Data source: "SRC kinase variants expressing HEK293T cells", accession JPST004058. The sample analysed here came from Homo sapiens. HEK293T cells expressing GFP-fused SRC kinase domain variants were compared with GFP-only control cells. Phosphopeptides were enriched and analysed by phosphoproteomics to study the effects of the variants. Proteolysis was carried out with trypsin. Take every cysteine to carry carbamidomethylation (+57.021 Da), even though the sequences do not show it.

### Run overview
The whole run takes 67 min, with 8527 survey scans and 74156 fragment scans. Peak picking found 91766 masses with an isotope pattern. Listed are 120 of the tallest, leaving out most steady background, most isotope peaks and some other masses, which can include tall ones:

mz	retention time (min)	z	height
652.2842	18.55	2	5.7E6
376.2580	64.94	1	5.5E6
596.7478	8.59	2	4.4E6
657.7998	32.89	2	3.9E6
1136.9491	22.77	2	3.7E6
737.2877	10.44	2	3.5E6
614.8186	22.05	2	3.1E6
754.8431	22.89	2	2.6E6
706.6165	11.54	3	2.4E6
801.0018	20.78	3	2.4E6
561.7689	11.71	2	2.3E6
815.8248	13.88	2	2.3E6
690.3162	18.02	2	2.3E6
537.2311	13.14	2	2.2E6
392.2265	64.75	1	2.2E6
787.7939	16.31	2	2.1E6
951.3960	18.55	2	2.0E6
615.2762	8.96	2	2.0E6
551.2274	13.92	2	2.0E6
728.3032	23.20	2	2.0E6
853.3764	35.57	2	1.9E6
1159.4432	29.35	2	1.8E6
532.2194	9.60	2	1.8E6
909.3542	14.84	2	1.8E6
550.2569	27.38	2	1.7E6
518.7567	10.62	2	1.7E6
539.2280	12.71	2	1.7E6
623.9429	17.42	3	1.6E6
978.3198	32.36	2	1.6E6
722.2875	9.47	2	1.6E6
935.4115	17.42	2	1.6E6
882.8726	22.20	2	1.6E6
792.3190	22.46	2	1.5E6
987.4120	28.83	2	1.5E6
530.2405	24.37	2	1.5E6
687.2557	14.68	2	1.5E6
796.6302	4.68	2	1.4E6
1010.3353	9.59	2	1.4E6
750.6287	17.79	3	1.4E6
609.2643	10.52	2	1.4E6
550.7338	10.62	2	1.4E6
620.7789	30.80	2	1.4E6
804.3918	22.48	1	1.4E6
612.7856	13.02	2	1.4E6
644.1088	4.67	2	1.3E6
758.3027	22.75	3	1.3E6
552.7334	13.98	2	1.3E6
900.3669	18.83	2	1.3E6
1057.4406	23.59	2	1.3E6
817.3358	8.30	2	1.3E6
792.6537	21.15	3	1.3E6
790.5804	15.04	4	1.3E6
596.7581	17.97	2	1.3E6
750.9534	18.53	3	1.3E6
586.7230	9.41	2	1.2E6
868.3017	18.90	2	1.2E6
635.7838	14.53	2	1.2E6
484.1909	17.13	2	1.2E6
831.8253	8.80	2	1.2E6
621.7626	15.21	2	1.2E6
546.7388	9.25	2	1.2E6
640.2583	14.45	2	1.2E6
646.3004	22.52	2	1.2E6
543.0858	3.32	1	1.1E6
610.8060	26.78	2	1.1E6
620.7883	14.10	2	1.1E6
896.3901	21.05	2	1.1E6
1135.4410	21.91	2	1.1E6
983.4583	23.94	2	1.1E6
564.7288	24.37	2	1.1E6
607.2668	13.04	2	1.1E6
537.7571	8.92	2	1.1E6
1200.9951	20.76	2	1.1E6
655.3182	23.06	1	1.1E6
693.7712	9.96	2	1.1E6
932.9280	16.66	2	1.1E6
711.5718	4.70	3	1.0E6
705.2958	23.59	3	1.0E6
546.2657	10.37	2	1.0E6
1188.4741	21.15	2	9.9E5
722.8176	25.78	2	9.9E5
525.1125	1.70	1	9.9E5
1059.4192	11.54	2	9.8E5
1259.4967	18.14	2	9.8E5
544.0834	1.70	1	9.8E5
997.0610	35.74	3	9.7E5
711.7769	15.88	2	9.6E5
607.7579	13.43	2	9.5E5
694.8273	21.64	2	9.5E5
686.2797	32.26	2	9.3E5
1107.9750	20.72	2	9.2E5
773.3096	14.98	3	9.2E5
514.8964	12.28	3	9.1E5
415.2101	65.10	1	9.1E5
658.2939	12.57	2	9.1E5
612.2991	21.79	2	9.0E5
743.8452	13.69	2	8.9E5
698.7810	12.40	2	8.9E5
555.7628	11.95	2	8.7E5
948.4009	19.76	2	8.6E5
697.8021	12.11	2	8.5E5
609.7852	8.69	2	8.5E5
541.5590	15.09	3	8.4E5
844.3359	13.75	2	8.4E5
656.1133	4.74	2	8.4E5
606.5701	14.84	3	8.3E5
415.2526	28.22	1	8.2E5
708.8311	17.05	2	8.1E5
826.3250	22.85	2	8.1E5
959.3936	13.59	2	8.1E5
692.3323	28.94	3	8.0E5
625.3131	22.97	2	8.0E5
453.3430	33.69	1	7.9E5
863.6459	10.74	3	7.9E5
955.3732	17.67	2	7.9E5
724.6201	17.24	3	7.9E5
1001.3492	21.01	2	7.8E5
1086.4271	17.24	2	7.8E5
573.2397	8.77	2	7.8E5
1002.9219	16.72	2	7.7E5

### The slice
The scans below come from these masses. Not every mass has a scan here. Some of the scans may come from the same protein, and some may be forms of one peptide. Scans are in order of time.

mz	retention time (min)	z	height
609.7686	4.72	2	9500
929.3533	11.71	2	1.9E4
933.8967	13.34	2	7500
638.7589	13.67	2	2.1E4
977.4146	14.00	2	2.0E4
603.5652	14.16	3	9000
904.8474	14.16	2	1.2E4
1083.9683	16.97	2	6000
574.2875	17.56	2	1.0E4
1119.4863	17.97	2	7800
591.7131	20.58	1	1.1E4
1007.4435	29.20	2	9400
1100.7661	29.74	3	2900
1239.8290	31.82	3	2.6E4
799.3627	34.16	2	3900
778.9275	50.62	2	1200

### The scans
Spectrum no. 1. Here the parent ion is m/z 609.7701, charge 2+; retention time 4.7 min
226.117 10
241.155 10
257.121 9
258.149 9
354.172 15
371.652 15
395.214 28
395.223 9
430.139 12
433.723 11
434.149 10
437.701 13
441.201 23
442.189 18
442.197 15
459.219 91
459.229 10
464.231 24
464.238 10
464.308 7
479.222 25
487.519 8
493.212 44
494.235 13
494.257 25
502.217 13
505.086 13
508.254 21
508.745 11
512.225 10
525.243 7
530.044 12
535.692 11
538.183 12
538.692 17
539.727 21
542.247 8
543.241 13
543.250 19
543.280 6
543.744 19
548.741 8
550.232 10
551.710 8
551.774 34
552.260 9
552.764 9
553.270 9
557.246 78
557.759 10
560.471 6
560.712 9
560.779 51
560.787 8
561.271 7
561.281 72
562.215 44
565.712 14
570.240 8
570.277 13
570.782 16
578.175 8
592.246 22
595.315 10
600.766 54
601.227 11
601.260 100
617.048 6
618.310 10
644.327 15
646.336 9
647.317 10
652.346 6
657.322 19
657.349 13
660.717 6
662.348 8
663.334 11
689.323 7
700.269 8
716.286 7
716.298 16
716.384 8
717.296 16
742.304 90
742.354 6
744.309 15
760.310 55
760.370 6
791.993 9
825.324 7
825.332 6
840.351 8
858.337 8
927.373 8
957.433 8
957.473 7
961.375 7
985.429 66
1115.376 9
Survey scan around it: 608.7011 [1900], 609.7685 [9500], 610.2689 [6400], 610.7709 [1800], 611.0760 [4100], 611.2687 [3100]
Explained peaks:
459.219  y4
657.322  y6
961.375  y8
395.214  b3
562.215  b4
760.310  b6
985.429  b8
493.212  b8²⁺
557.246  b9²⁺
441.201  y4-H2O
442.197  y4-NH3
542.247  y5-H2O
543.241  y5-NH3
550.232  y9-H2O²⁺
464.238  b4-H3PO4
561.281  b5-H3PO4
662.348  b6-H3PO4
742.304  b6-H2O
371.652  b6-H2O²⁺
840.351  b7-NH3
508.254  b9-H3PO4²⁺
548.741  b9-NH3²⁺
957.433  a8
560.779  precursor-H3PO4²⁺
600.766  precursor-H2O²⁺
601.260  precursor-NH3²⁺
226.117  int PQ
ID: TRHS[Phospho]PTPQQS
Confidence in the match: 99%
Alternative assignments: none close

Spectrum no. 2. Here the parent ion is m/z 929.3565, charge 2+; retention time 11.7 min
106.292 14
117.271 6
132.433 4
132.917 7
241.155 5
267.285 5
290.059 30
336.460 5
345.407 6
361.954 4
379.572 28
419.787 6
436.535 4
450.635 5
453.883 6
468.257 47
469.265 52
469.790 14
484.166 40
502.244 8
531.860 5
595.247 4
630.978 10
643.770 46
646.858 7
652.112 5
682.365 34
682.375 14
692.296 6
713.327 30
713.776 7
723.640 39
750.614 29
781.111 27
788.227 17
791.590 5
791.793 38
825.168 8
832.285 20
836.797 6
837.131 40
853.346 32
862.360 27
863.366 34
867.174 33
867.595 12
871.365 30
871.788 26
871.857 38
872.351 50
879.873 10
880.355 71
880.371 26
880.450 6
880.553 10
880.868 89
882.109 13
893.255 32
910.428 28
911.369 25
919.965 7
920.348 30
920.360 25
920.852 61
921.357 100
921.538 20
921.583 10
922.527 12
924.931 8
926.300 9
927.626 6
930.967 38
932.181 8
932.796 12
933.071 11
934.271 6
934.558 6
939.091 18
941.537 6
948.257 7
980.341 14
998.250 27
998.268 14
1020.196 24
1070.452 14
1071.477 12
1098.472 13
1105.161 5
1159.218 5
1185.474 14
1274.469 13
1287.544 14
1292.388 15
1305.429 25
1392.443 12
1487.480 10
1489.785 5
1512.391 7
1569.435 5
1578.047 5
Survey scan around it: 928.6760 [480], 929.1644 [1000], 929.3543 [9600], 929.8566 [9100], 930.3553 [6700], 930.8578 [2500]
Explained peaks:
468.257  y4
910.428  y8
1070.452  y9
1185.474  y10
643.770  y11²⁺
788.227  b7
948.257  b8
1487.480  b13
880.355  precursor-H3PO4²⁺
920.348  precursor-H2O²⁺
920.852  precursor-H2O²⁺ iso1
921.357  precursor-H2O²⁺ iso2
ID: S[Phospho]TSSETDCNDNVPSHK
Confidence in the match: 75%
Alternative assignments: STSS[Phospho]ETDCNDNVPSHK [5%]

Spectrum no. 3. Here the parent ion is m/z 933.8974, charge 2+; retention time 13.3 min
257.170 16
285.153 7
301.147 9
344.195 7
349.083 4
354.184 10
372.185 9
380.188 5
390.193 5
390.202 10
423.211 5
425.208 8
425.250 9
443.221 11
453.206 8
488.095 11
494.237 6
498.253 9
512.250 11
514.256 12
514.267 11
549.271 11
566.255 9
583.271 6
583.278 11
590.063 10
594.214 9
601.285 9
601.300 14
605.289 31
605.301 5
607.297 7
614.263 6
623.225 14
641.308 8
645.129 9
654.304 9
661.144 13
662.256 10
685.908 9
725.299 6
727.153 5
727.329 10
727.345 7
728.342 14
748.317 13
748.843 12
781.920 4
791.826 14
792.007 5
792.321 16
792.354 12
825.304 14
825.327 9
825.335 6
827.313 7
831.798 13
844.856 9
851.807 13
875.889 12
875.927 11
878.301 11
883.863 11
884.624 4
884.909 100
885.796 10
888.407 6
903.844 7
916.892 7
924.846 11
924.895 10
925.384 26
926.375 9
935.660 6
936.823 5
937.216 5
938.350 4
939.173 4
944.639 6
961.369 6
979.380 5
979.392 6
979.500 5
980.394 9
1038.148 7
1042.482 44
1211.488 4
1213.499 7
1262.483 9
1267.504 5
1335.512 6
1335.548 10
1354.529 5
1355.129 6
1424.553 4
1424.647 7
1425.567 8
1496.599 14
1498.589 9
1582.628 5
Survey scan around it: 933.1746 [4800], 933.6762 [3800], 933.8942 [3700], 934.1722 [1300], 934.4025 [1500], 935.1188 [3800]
Explained peaks:
390.202  y4
605.289  y7
888.407  y10
1042.482  y12
1424.553  y16
748.317  y17²⁺
1582.628  y18
791.826  y18²⁺
285.153  b4
372.185  b5
443.221  b6
514.267  b7
601.300  b8
825.304  b10
979.392  b12
1262.483  b15
1335.512  y15-H2O
354.184  b5-H2O
425.208  b6-H2O
583.278  b8-H2O
727.345  b10-H3PO4
961.369  b12-H2O
344.195  a5
884.909  precursor-H3PO4²⁺
924.895  precursor-H2O²⁺
925.384  precursor-NH3²⁺
792.321  y18²⁺ iso1
ID: AAAASAASGS[Phospho]PGPGEGSAGGEK
Confidence in the match: 65%
Alternative assignments: AAAASAAS[Phospho]GSPGPGEGSAGGEK [20%]

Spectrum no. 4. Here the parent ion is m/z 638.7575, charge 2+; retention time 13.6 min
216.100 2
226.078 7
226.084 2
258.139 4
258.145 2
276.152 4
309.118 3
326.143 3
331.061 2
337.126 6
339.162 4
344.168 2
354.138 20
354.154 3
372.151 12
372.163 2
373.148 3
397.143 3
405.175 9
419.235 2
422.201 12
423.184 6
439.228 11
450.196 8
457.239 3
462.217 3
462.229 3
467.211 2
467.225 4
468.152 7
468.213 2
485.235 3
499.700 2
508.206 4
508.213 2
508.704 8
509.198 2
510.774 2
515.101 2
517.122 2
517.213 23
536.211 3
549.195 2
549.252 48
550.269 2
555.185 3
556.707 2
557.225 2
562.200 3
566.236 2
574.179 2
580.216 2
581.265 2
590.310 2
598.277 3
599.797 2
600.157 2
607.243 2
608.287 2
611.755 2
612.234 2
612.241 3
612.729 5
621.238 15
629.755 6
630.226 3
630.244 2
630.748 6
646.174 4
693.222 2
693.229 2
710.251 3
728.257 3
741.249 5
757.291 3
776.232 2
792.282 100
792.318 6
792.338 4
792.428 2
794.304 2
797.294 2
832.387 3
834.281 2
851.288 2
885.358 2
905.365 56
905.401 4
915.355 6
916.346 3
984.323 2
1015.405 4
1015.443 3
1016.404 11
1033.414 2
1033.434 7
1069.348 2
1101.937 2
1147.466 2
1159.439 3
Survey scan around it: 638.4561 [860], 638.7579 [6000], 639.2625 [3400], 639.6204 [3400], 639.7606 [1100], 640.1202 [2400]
Explained peaks:
276.152  y2
462.217  y4
549.252  y5
792.282  y6
905.365  y7
1033.414  y8
517.213  y8²⁺
1147.466  y9
372.151  b3
485.235  b4
728.257  b5
258.145  y2-H2O
1015.405  y8-H2O
1016.404  y8-NH3
508.213  y8-H2O²⁺
508.704  y8-NH3²⁺
226.084  b2-H2O
354.138  b3-H2O
467.225  b4-H2O
468.213  b4-NH3
710.251  b5-H2O
797.294  b6-H2O
984.323  b8-NH3
216.100  a2
457.239  a4
629.755  precursor-H2O²⁺
630.244  precursor-NH3²⁺
ID: ENQIY[Phospho]SADEK
Confidence in the match: 99%
Alternative assignments: none close

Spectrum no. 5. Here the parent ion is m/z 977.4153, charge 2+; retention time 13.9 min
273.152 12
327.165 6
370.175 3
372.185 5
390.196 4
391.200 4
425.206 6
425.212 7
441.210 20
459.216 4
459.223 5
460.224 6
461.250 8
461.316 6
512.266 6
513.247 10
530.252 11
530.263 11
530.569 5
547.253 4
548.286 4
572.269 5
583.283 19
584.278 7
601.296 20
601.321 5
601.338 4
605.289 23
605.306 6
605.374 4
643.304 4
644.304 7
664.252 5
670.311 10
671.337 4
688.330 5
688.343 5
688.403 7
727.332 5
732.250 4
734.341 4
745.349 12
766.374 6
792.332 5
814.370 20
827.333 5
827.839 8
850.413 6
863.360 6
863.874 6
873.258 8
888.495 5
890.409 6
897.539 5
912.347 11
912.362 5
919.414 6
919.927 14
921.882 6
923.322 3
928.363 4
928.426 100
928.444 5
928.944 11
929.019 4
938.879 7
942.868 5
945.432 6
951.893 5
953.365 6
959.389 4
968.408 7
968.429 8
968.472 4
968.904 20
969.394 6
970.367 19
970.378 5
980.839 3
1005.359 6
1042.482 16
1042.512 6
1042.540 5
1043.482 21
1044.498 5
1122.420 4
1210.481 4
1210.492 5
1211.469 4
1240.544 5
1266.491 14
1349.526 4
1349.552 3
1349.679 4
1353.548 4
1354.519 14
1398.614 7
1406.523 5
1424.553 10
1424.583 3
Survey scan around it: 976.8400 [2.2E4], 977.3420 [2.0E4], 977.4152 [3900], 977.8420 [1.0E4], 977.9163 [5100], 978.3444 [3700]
Explained peaks:
390.196  y4
605.289  y7
734.341  y8
945.432  y11
1042.482  y12
1266.491  y14
1353.548  y15
1424.583  y16
827.333  y19²⁺
372.185  b5
459.223  b6
530.252  b7
601.296  b8
688.330  b9
745.349  b10
912.347  b11
1349.526  b16
441.210  b6-H2O
583.283  b8-H2O
670.311  b9-H2O
727.332  b10-H2O
814.370  b11-H3PO4
968.429  b13-H3PO4
928.426  precursor-H3PO4²⁺
968.408  precursor-H2O²⁺
968.904  precursor-NH3²⁺
827.839  y19²⁺ iso1
ID: SAAAASAASGS[Phospho]PGPGEGSAGGEK
Confidence in the match: 99%
Alternative assignments: none close

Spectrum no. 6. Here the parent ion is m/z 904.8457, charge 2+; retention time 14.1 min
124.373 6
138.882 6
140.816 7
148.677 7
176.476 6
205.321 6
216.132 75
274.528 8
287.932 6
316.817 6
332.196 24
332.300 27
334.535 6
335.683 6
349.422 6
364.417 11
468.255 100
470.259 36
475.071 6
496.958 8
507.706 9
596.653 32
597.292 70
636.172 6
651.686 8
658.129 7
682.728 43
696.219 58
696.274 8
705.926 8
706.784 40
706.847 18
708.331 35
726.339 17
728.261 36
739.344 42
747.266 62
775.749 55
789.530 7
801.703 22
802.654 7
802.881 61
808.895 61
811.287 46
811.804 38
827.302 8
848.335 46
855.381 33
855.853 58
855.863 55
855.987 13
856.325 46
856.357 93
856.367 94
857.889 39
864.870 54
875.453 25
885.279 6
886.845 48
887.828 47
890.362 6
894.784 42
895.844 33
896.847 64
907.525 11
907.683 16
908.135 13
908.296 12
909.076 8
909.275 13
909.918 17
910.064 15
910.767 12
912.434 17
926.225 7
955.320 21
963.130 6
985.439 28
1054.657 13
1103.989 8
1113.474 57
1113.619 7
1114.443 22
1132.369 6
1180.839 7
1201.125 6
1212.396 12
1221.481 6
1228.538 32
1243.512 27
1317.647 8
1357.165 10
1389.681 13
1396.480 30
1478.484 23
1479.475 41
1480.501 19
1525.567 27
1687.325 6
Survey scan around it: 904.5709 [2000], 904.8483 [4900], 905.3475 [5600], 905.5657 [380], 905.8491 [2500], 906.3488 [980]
Explained peaks:
468.255  y4
597.292  y5
726.339  y6
855.381  y7
1113.474  y9
696.219  b6
1212.396  b10
1478.484  b12
216.132  y2-H2O
708.331  y6-H2O
706.784  y12-H3PO4²⁺
811.287  y13-NH3²⁺
856.325  b8-H3PO4
855.863  precursor-H3PO4²⁺
895.844  precursor-H2O²⁺
856.357  precursor-H3PO4²⁺ iso1
1479.475  b12 iso1
ID: GLQDS[Phospho]DEEEEEHPSK
Confidence in the match: 99%
Alternative assignments: none close

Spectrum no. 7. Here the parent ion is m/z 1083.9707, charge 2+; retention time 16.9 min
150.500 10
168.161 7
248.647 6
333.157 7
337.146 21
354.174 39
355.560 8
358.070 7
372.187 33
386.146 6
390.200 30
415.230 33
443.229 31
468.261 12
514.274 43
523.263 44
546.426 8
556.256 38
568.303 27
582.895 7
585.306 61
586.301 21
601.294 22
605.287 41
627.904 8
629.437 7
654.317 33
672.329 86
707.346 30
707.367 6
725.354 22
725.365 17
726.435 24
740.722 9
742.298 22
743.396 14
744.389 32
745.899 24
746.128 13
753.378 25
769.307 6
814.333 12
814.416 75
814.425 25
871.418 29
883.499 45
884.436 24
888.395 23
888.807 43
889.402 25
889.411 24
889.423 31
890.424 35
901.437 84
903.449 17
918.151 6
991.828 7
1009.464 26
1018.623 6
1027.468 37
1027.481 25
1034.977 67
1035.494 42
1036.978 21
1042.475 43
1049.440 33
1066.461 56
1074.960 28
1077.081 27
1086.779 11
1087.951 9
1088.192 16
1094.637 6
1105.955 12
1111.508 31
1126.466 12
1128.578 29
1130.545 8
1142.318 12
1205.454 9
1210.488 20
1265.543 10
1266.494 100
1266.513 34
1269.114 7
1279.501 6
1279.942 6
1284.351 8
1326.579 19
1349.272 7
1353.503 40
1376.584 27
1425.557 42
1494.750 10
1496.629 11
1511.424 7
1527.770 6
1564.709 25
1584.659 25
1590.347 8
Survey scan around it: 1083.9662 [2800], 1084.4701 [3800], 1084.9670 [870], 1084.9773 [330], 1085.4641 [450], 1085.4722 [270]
Compared with scan 5, this peptide measures about 213.11 Da heavier. The peaks in common include scan 5's y4, y7, y12 and y14. Shifted by that mass: that scan's b5 to 585.306 (b8 here), b6 to 672.329 (b9 here), b8 to 814.416 (b11 here), b9 to 901.437 (b12 here).
Explained peaks:
390.200  y4
605.287  y7
888.395  y10
1042.475  y12
1266.494  y14
372.187  b5
443.229  b6
585.306  b8
672.329  b9
814.416  b11
901.437  b12
1376.584  b17
1111.508  y13-H3PO4
556.256  y13-H3PO4²⁺
1326.579  y16-H3PO4
354.174  b5-H2O
654.317  b9-H2O
725.354  b10-H2O
1027.481  b14-H3PO4
415.230  a6
1034.977  precursor-H3PO4²⁺
1074.960  precursor-H2O²⁺
889.402  y10 iso1
ID: AAASAAAASAASGS[Phospho]PGPGEGSAGGEK
Confidence in the match: 98%
Alternative assignments: none close

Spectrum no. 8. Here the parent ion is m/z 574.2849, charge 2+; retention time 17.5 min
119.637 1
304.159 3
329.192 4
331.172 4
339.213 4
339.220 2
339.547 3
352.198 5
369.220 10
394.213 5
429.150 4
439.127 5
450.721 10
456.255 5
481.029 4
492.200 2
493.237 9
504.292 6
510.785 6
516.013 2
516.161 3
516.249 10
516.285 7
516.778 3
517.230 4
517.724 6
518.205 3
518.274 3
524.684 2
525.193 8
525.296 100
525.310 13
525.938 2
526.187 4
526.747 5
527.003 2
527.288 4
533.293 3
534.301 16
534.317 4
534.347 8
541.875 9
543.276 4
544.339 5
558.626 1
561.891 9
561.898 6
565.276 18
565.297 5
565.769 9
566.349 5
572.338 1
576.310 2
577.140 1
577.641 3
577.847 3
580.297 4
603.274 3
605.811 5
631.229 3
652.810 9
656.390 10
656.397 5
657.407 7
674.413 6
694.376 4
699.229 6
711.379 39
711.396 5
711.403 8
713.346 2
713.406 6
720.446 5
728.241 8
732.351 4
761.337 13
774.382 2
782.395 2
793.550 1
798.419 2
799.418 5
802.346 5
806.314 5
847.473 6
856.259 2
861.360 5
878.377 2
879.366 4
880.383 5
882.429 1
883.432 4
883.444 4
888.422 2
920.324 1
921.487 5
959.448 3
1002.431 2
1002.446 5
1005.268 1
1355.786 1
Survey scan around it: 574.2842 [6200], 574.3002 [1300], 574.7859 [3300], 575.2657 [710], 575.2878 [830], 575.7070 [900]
Explained peaks:
369.220  y3
456.255  y4
527.288  y5
711.379  y7
878.377  y8
352.198  y3-NH3
861.360  y8-NH3
339.213  b3-H3PO4
603.274  b5-H2O
761.337  b7-H2O
525.296  precursor-H3PO4²⁺
565.276  precursor-H2O²⁺
565.769  precursor-NH3²⁺
ID: RLS[Phospho]PSASPPR
Confidence in the match: 99%
Alternative assignments: none close

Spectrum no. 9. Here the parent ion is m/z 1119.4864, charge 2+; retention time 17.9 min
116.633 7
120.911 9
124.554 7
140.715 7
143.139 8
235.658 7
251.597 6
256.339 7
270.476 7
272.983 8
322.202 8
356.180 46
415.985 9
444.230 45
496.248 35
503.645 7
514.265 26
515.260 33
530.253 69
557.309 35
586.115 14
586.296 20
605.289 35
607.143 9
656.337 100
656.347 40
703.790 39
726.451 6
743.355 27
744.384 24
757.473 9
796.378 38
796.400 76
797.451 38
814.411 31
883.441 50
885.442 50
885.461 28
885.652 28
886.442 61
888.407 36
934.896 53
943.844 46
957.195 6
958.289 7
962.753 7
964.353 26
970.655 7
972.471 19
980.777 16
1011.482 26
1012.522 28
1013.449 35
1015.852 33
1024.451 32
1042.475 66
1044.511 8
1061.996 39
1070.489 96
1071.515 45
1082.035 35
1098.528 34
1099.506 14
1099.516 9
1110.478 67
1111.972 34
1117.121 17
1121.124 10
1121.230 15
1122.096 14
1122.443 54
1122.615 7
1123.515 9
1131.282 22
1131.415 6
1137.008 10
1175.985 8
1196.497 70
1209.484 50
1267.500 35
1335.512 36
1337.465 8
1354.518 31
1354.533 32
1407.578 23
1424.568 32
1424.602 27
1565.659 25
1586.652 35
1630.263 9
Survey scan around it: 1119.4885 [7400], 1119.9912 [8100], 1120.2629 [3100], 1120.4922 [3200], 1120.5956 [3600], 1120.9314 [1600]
Against scan 7, this peptide measures about 71.03 Da heavier. The peaks in common include that scan's y7, y10 and y12. Moved by the same mass: that scan's b6 to 514.265 (b7 here), b8 to 656.337 (b9 here), b9 to 743.355 (b10 here), b11 to 885.442 (b12 here), b12 to 972.471 (b13 here).
Explained peaks:
605.289  y7
888.407  y10
1042.475  y12
1209.484  y13
1424.568  y16
514.265  b7
656.337  b9
743.355  b10
814.411  b11
885.442  b12
972.471  b13
1196.497  b15
530.253  y6-H2O
1024.451  y12-H2O
1335.512  y15-H2O
703.790  y16-H2O²⁺
496.248  b7-H2O
796.400  b11-H2O
1011.482  b14-H2O
1098.528  b15-H3PO4
1070.489  precursor-H3PO4²⁺
1110.478  precursor-H2O²⁺
ID: AAAASAAAASAASGS[Phospho]PGPGEGSAGGEK
Confidence in the match: 80%
Alternative assignments: AAAASAAAASAAS[Phospho]GSPGPGEGSAGGEK [5%]

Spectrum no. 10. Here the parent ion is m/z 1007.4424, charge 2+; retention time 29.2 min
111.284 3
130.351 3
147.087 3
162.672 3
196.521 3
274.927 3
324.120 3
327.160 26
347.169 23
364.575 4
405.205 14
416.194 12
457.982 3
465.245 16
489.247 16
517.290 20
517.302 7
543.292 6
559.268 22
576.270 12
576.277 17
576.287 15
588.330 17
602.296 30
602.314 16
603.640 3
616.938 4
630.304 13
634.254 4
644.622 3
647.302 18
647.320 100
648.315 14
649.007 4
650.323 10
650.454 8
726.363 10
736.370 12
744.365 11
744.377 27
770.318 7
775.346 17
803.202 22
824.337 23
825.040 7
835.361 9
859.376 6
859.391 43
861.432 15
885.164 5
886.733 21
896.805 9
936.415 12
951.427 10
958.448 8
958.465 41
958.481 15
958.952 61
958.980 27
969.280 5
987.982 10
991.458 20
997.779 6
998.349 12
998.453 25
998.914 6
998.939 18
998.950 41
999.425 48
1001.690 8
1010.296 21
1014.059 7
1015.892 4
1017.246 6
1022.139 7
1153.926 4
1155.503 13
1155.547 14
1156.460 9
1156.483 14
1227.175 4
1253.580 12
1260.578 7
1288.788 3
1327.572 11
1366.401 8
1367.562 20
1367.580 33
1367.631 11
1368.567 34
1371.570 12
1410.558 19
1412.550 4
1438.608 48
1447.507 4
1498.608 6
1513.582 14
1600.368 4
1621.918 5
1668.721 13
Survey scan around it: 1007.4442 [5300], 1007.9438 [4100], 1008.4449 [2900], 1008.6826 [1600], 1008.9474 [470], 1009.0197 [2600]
Explained peaks: no assignments
ID: not identified

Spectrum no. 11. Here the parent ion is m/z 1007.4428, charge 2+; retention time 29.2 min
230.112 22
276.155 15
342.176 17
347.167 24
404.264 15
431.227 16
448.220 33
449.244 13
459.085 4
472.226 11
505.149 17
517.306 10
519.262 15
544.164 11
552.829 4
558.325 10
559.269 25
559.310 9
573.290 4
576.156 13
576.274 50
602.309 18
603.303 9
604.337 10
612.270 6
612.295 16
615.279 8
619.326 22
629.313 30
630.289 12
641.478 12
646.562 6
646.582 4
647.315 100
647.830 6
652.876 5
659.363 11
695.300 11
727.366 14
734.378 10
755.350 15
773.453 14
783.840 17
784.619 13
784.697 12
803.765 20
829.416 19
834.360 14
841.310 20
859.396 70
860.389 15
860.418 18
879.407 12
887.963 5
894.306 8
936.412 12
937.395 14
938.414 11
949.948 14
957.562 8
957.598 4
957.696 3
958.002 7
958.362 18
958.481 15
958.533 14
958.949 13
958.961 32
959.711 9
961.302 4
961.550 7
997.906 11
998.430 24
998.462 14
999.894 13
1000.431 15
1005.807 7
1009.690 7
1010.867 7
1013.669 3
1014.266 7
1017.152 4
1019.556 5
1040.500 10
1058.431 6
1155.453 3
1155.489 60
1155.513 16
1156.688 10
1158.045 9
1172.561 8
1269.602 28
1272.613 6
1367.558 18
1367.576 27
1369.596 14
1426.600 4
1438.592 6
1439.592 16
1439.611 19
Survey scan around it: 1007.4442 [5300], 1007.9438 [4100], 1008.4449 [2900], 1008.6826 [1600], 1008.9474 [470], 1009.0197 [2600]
Explained peaks:
276.155  y2
517.306  y4
604.337  y5
1058.431  y9
1155.489  y10
1367.576  y12
1438.592  y13
783.840  y14²⁺
834.360  y15²⁺
936.412  y17²⁺
347.167  b4
448.220  b5
576.274  b6
647.315  b7
859.396  b9
1172.561  y11-H3PO4
1269.602  y12-H3PO4
629.313  b7-H2O
630.289  b7-NH3
998.430  precursor-H2O²⁺
ID: AAFGTQAPDPGS[Phospho]TESLQEK
Confidence in the match: 45%
Alternative assignments: AAFGTQAPDPGST[Phospho]ESLQEK [30%]; AAFGTQAPDPGSTES[Phospho]LQEK [25%]

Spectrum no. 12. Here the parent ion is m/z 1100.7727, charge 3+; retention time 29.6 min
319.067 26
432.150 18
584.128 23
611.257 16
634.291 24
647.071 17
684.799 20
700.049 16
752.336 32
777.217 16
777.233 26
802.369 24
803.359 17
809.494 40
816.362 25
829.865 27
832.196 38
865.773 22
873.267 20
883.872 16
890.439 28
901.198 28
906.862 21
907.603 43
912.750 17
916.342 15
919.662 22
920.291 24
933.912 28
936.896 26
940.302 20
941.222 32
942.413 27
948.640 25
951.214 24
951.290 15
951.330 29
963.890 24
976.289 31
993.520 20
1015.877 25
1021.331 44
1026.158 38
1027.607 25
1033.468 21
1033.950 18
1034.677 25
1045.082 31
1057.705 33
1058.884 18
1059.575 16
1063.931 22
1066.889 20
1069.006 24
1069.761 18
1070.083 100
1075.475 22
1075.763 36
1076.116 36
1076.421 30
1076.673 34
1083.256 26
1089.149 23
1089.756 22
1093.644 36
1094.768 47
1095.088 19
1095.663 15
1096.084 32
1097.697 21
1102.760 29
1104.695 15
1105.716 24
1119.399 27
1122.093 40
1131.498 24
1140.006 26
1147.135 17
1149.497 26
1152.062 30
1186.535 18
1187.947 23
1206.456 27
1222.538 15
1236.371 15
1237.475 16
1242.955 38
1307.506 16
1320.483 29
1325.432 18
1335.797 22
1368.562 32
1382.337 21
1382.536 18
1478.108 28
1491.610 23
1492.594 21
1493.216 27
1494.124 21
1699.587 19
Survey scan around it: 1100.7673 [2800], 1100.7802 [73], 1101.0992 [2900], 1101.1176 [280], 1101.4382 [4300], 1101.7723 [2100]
Explained peaks:
319.067  y2
432.150  y3
777.233  y6
1236.371  y10
1699.587  y15
816.362  b9
873.267  y7-H2O
1368.562  b16-H2O
1094.768  precursor-H2O³⁺
1095.088  precursor-NH3³⁺
ID: FPSGNQGGAGPSQGSGGGTGGSVYTEDNDDDLY[Phospho]G
Confidence in the match: 60%
Alternative assignments: none close

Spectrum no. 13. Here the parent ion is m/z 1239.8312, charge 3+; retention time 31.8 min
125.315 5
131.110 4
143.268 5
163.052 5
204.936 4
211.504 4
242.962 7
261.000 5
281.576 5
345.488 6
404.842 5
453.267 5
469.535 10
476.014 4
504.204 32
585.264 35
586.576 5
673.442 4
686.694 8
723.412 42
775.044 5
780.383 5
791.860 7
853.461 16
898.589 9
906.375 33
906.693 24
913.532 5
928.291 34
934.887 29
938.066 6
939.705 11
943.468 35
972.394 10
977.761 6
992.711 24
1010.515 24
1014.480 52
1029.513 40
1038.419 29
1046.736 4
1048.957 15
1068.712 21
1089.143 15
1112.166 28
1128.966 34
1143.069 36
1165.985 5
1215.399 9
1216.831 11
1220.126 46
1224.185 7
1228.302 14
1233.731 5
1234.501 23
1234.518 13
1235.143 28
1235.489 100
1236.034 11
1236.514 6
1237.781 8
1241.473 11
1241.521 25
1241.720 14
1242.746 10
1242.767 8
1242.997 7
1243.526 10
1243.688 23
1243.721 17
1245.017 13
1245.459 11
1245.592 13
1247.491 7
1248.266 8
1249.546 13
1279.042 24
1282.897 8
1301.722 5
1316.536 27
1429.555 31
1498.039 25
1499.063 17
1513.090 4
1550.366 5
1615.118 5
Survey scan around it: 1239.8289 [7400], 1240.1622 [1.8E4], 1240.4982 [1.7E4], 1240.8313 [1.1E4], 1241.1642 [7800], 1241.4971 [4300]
Explained peaks:
723.412  y7
1010.515  y10
906.375  y17²⁺
934.887  y18²⁺
1429.555  y26²⁺
504.204  b6
ID: QGSGSSQPMEVQEGY[Phospho]GFGSGDDPY[Phospho]SSAEPHVSGVK
Confidence in the match: 45%
Alternative assignments: none close

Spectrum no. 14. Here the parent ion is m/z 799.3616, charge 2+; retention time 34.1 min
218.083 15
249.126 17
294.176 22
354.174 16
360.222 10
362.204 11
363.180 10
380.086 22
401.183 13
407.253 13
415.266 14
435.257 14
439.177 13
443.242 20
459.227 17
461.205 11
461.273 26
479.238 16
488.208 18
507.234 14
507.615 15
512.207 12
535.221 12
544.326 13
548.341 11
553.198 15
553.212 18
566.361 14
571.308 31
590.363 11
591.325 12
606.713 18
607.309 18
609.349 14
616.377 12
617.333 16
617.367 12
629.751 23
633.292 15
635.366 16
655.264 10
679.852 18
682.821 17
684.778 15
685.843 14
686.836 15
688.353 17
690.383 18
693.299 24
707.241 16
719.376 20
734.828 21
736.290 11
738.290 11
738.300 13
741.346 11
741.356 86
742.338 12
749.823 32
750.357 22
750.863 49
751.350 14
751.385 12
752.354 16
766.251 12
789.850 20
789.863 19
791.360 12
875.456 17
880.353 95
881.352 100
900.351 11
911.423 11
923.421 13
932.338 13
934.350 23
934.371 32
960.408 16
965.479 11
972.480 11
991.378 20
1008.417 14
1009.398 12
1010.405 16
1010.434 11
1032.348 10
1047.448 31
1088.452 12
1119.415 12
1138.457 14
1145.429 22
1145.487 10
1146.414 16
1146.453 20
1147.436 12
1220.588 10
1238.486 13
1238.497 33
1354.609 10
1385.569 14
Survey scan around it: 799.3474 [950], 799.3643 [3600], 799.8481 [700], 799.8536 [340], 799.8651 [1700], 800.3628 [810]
Explained peaks:
553.212  y3
880.353  y6
1008.417  y7
1238.497  y9
1385.569  y10
693.299  y10²⁺
749.823  y11²⁺
360.222  b3
461.273  b4
991.378  y7-NH3
684.778  y10-NH3²⁺
881.352  y6 iso1
ID: VLFTEQPETYY[Phospho]K
Confidence in the match: 50%
Alternative assignments: VLFTEQPETY[Phospho]YK [45%]

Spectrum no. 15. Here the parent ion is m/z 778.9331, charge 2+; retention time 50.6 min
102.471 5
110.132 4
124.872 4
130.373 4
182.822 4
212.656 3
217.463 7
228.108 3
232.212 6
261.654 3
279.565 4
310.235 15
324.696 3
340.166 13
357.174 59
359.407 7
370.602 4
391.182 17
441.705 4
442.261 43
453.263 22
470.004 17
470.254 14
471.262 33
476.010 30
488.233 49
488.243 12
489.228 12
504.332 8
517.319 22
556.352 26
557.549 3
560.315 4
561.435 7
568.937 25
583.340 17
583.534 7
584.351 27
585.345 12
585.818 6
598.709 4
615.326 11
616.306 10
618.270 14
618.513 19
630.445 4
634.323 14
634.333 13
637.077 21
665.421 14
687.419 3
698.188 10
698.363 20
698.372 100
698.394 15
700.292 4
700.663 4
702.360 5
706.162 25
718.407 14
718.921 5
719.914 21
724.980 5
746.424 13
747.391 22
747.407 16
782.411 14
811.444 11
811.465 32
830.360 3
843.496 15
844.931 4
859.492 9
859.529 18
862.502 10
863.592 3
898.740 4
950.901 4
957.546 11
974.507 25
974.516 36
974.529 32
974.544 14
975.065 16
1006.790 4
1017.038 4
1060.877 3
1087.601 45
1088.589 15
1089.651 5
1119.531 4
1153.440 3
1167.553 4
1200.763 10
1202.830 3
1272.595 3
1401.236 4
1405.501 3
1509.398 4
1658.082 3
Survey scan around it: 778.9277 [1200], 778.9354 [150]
Explained peaks:
391.182  y3
488.233  y4
698.372  y6
811.465  y7
974.516  y8
1087.601  y9
357.174  b3
470.254  b4
583.340  b5
859.492  b7
442.261  a4
ID: LDQLIYIPLPDEK
Confidence in the match: 99%
Alternative assignments: none close

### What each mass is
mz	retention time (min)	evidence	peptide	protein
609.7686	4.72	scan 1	TRHS[Phospho]PTPQQS	SRRM1
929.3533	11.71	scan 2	S[Phospho]TSSETDCNDNVPSHK (uncertain)	GAB1, if the peptide is right
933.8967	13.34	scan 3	AAAASAASGS[Phospho]PGPGEGSAGGEK (site uncertain)	TRIM28
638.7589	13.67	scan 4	ENQIY[Phospho]SADEK	NKAP (or a close relative)
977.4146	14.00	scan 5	SAAAASAASGS[Phospho]PGPGEGSAGGEK	TRIM28
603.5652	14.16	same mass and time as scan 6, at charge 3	GLQDS[Phospho]DEEEEEHPSK	NUP98
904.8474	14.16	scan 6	GLQDS[Phospho]DEEEEEHPSK	NUP98
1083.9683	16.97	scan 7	AAASAAAASAASGS[Phospho]PGPGEGSAGGEK	TRIM28
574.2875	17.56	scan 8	RLS[Phospho]PSASPPR	SRRM1
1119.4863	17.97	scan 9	AAAASAAAASAASGS[Phospho]PGPGEGSAGGEK (site uncertain)	TRIM28
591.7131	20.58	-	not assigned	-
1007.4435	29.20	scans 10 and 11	AAFGTQAPDPGS[Phospho]TESLQEK (site uncertain)	ULK1
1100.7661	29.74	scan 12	FPSGNQGGAGPSQGSGGGTGGSVYTEDNDDDLY[Phospho]G (uncertain)	VCP, if the peptide is right
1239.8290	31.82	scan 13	QGSGSSQPMEVQEGY[Phospho]GFGSGDDPY[Phospho]SSAEPHVSGVK (only a guess)	TRIM28, if the peptide is right
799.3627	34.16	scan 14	VLFTEQPETYY[Phospho]K (site uncertain)	INTS1
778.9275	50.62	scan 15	LDQLIYIPLPDEK	VCP

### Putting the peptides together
- Scans 1 and 8: 2 peptides of Serine/arginine repetitive matrix protein 1 (SRRM1, Q8IYB3). These scans cover residues 387-396 and 411-420 of its 904 residues.
- Scans 3, 5, 7 and 9: 4 peptides of Transcription intermediary factor 1-beta (TRIM28, Q13263). These scans cover residues 5-31 of its 835 residues. Scan 13 may belong here too.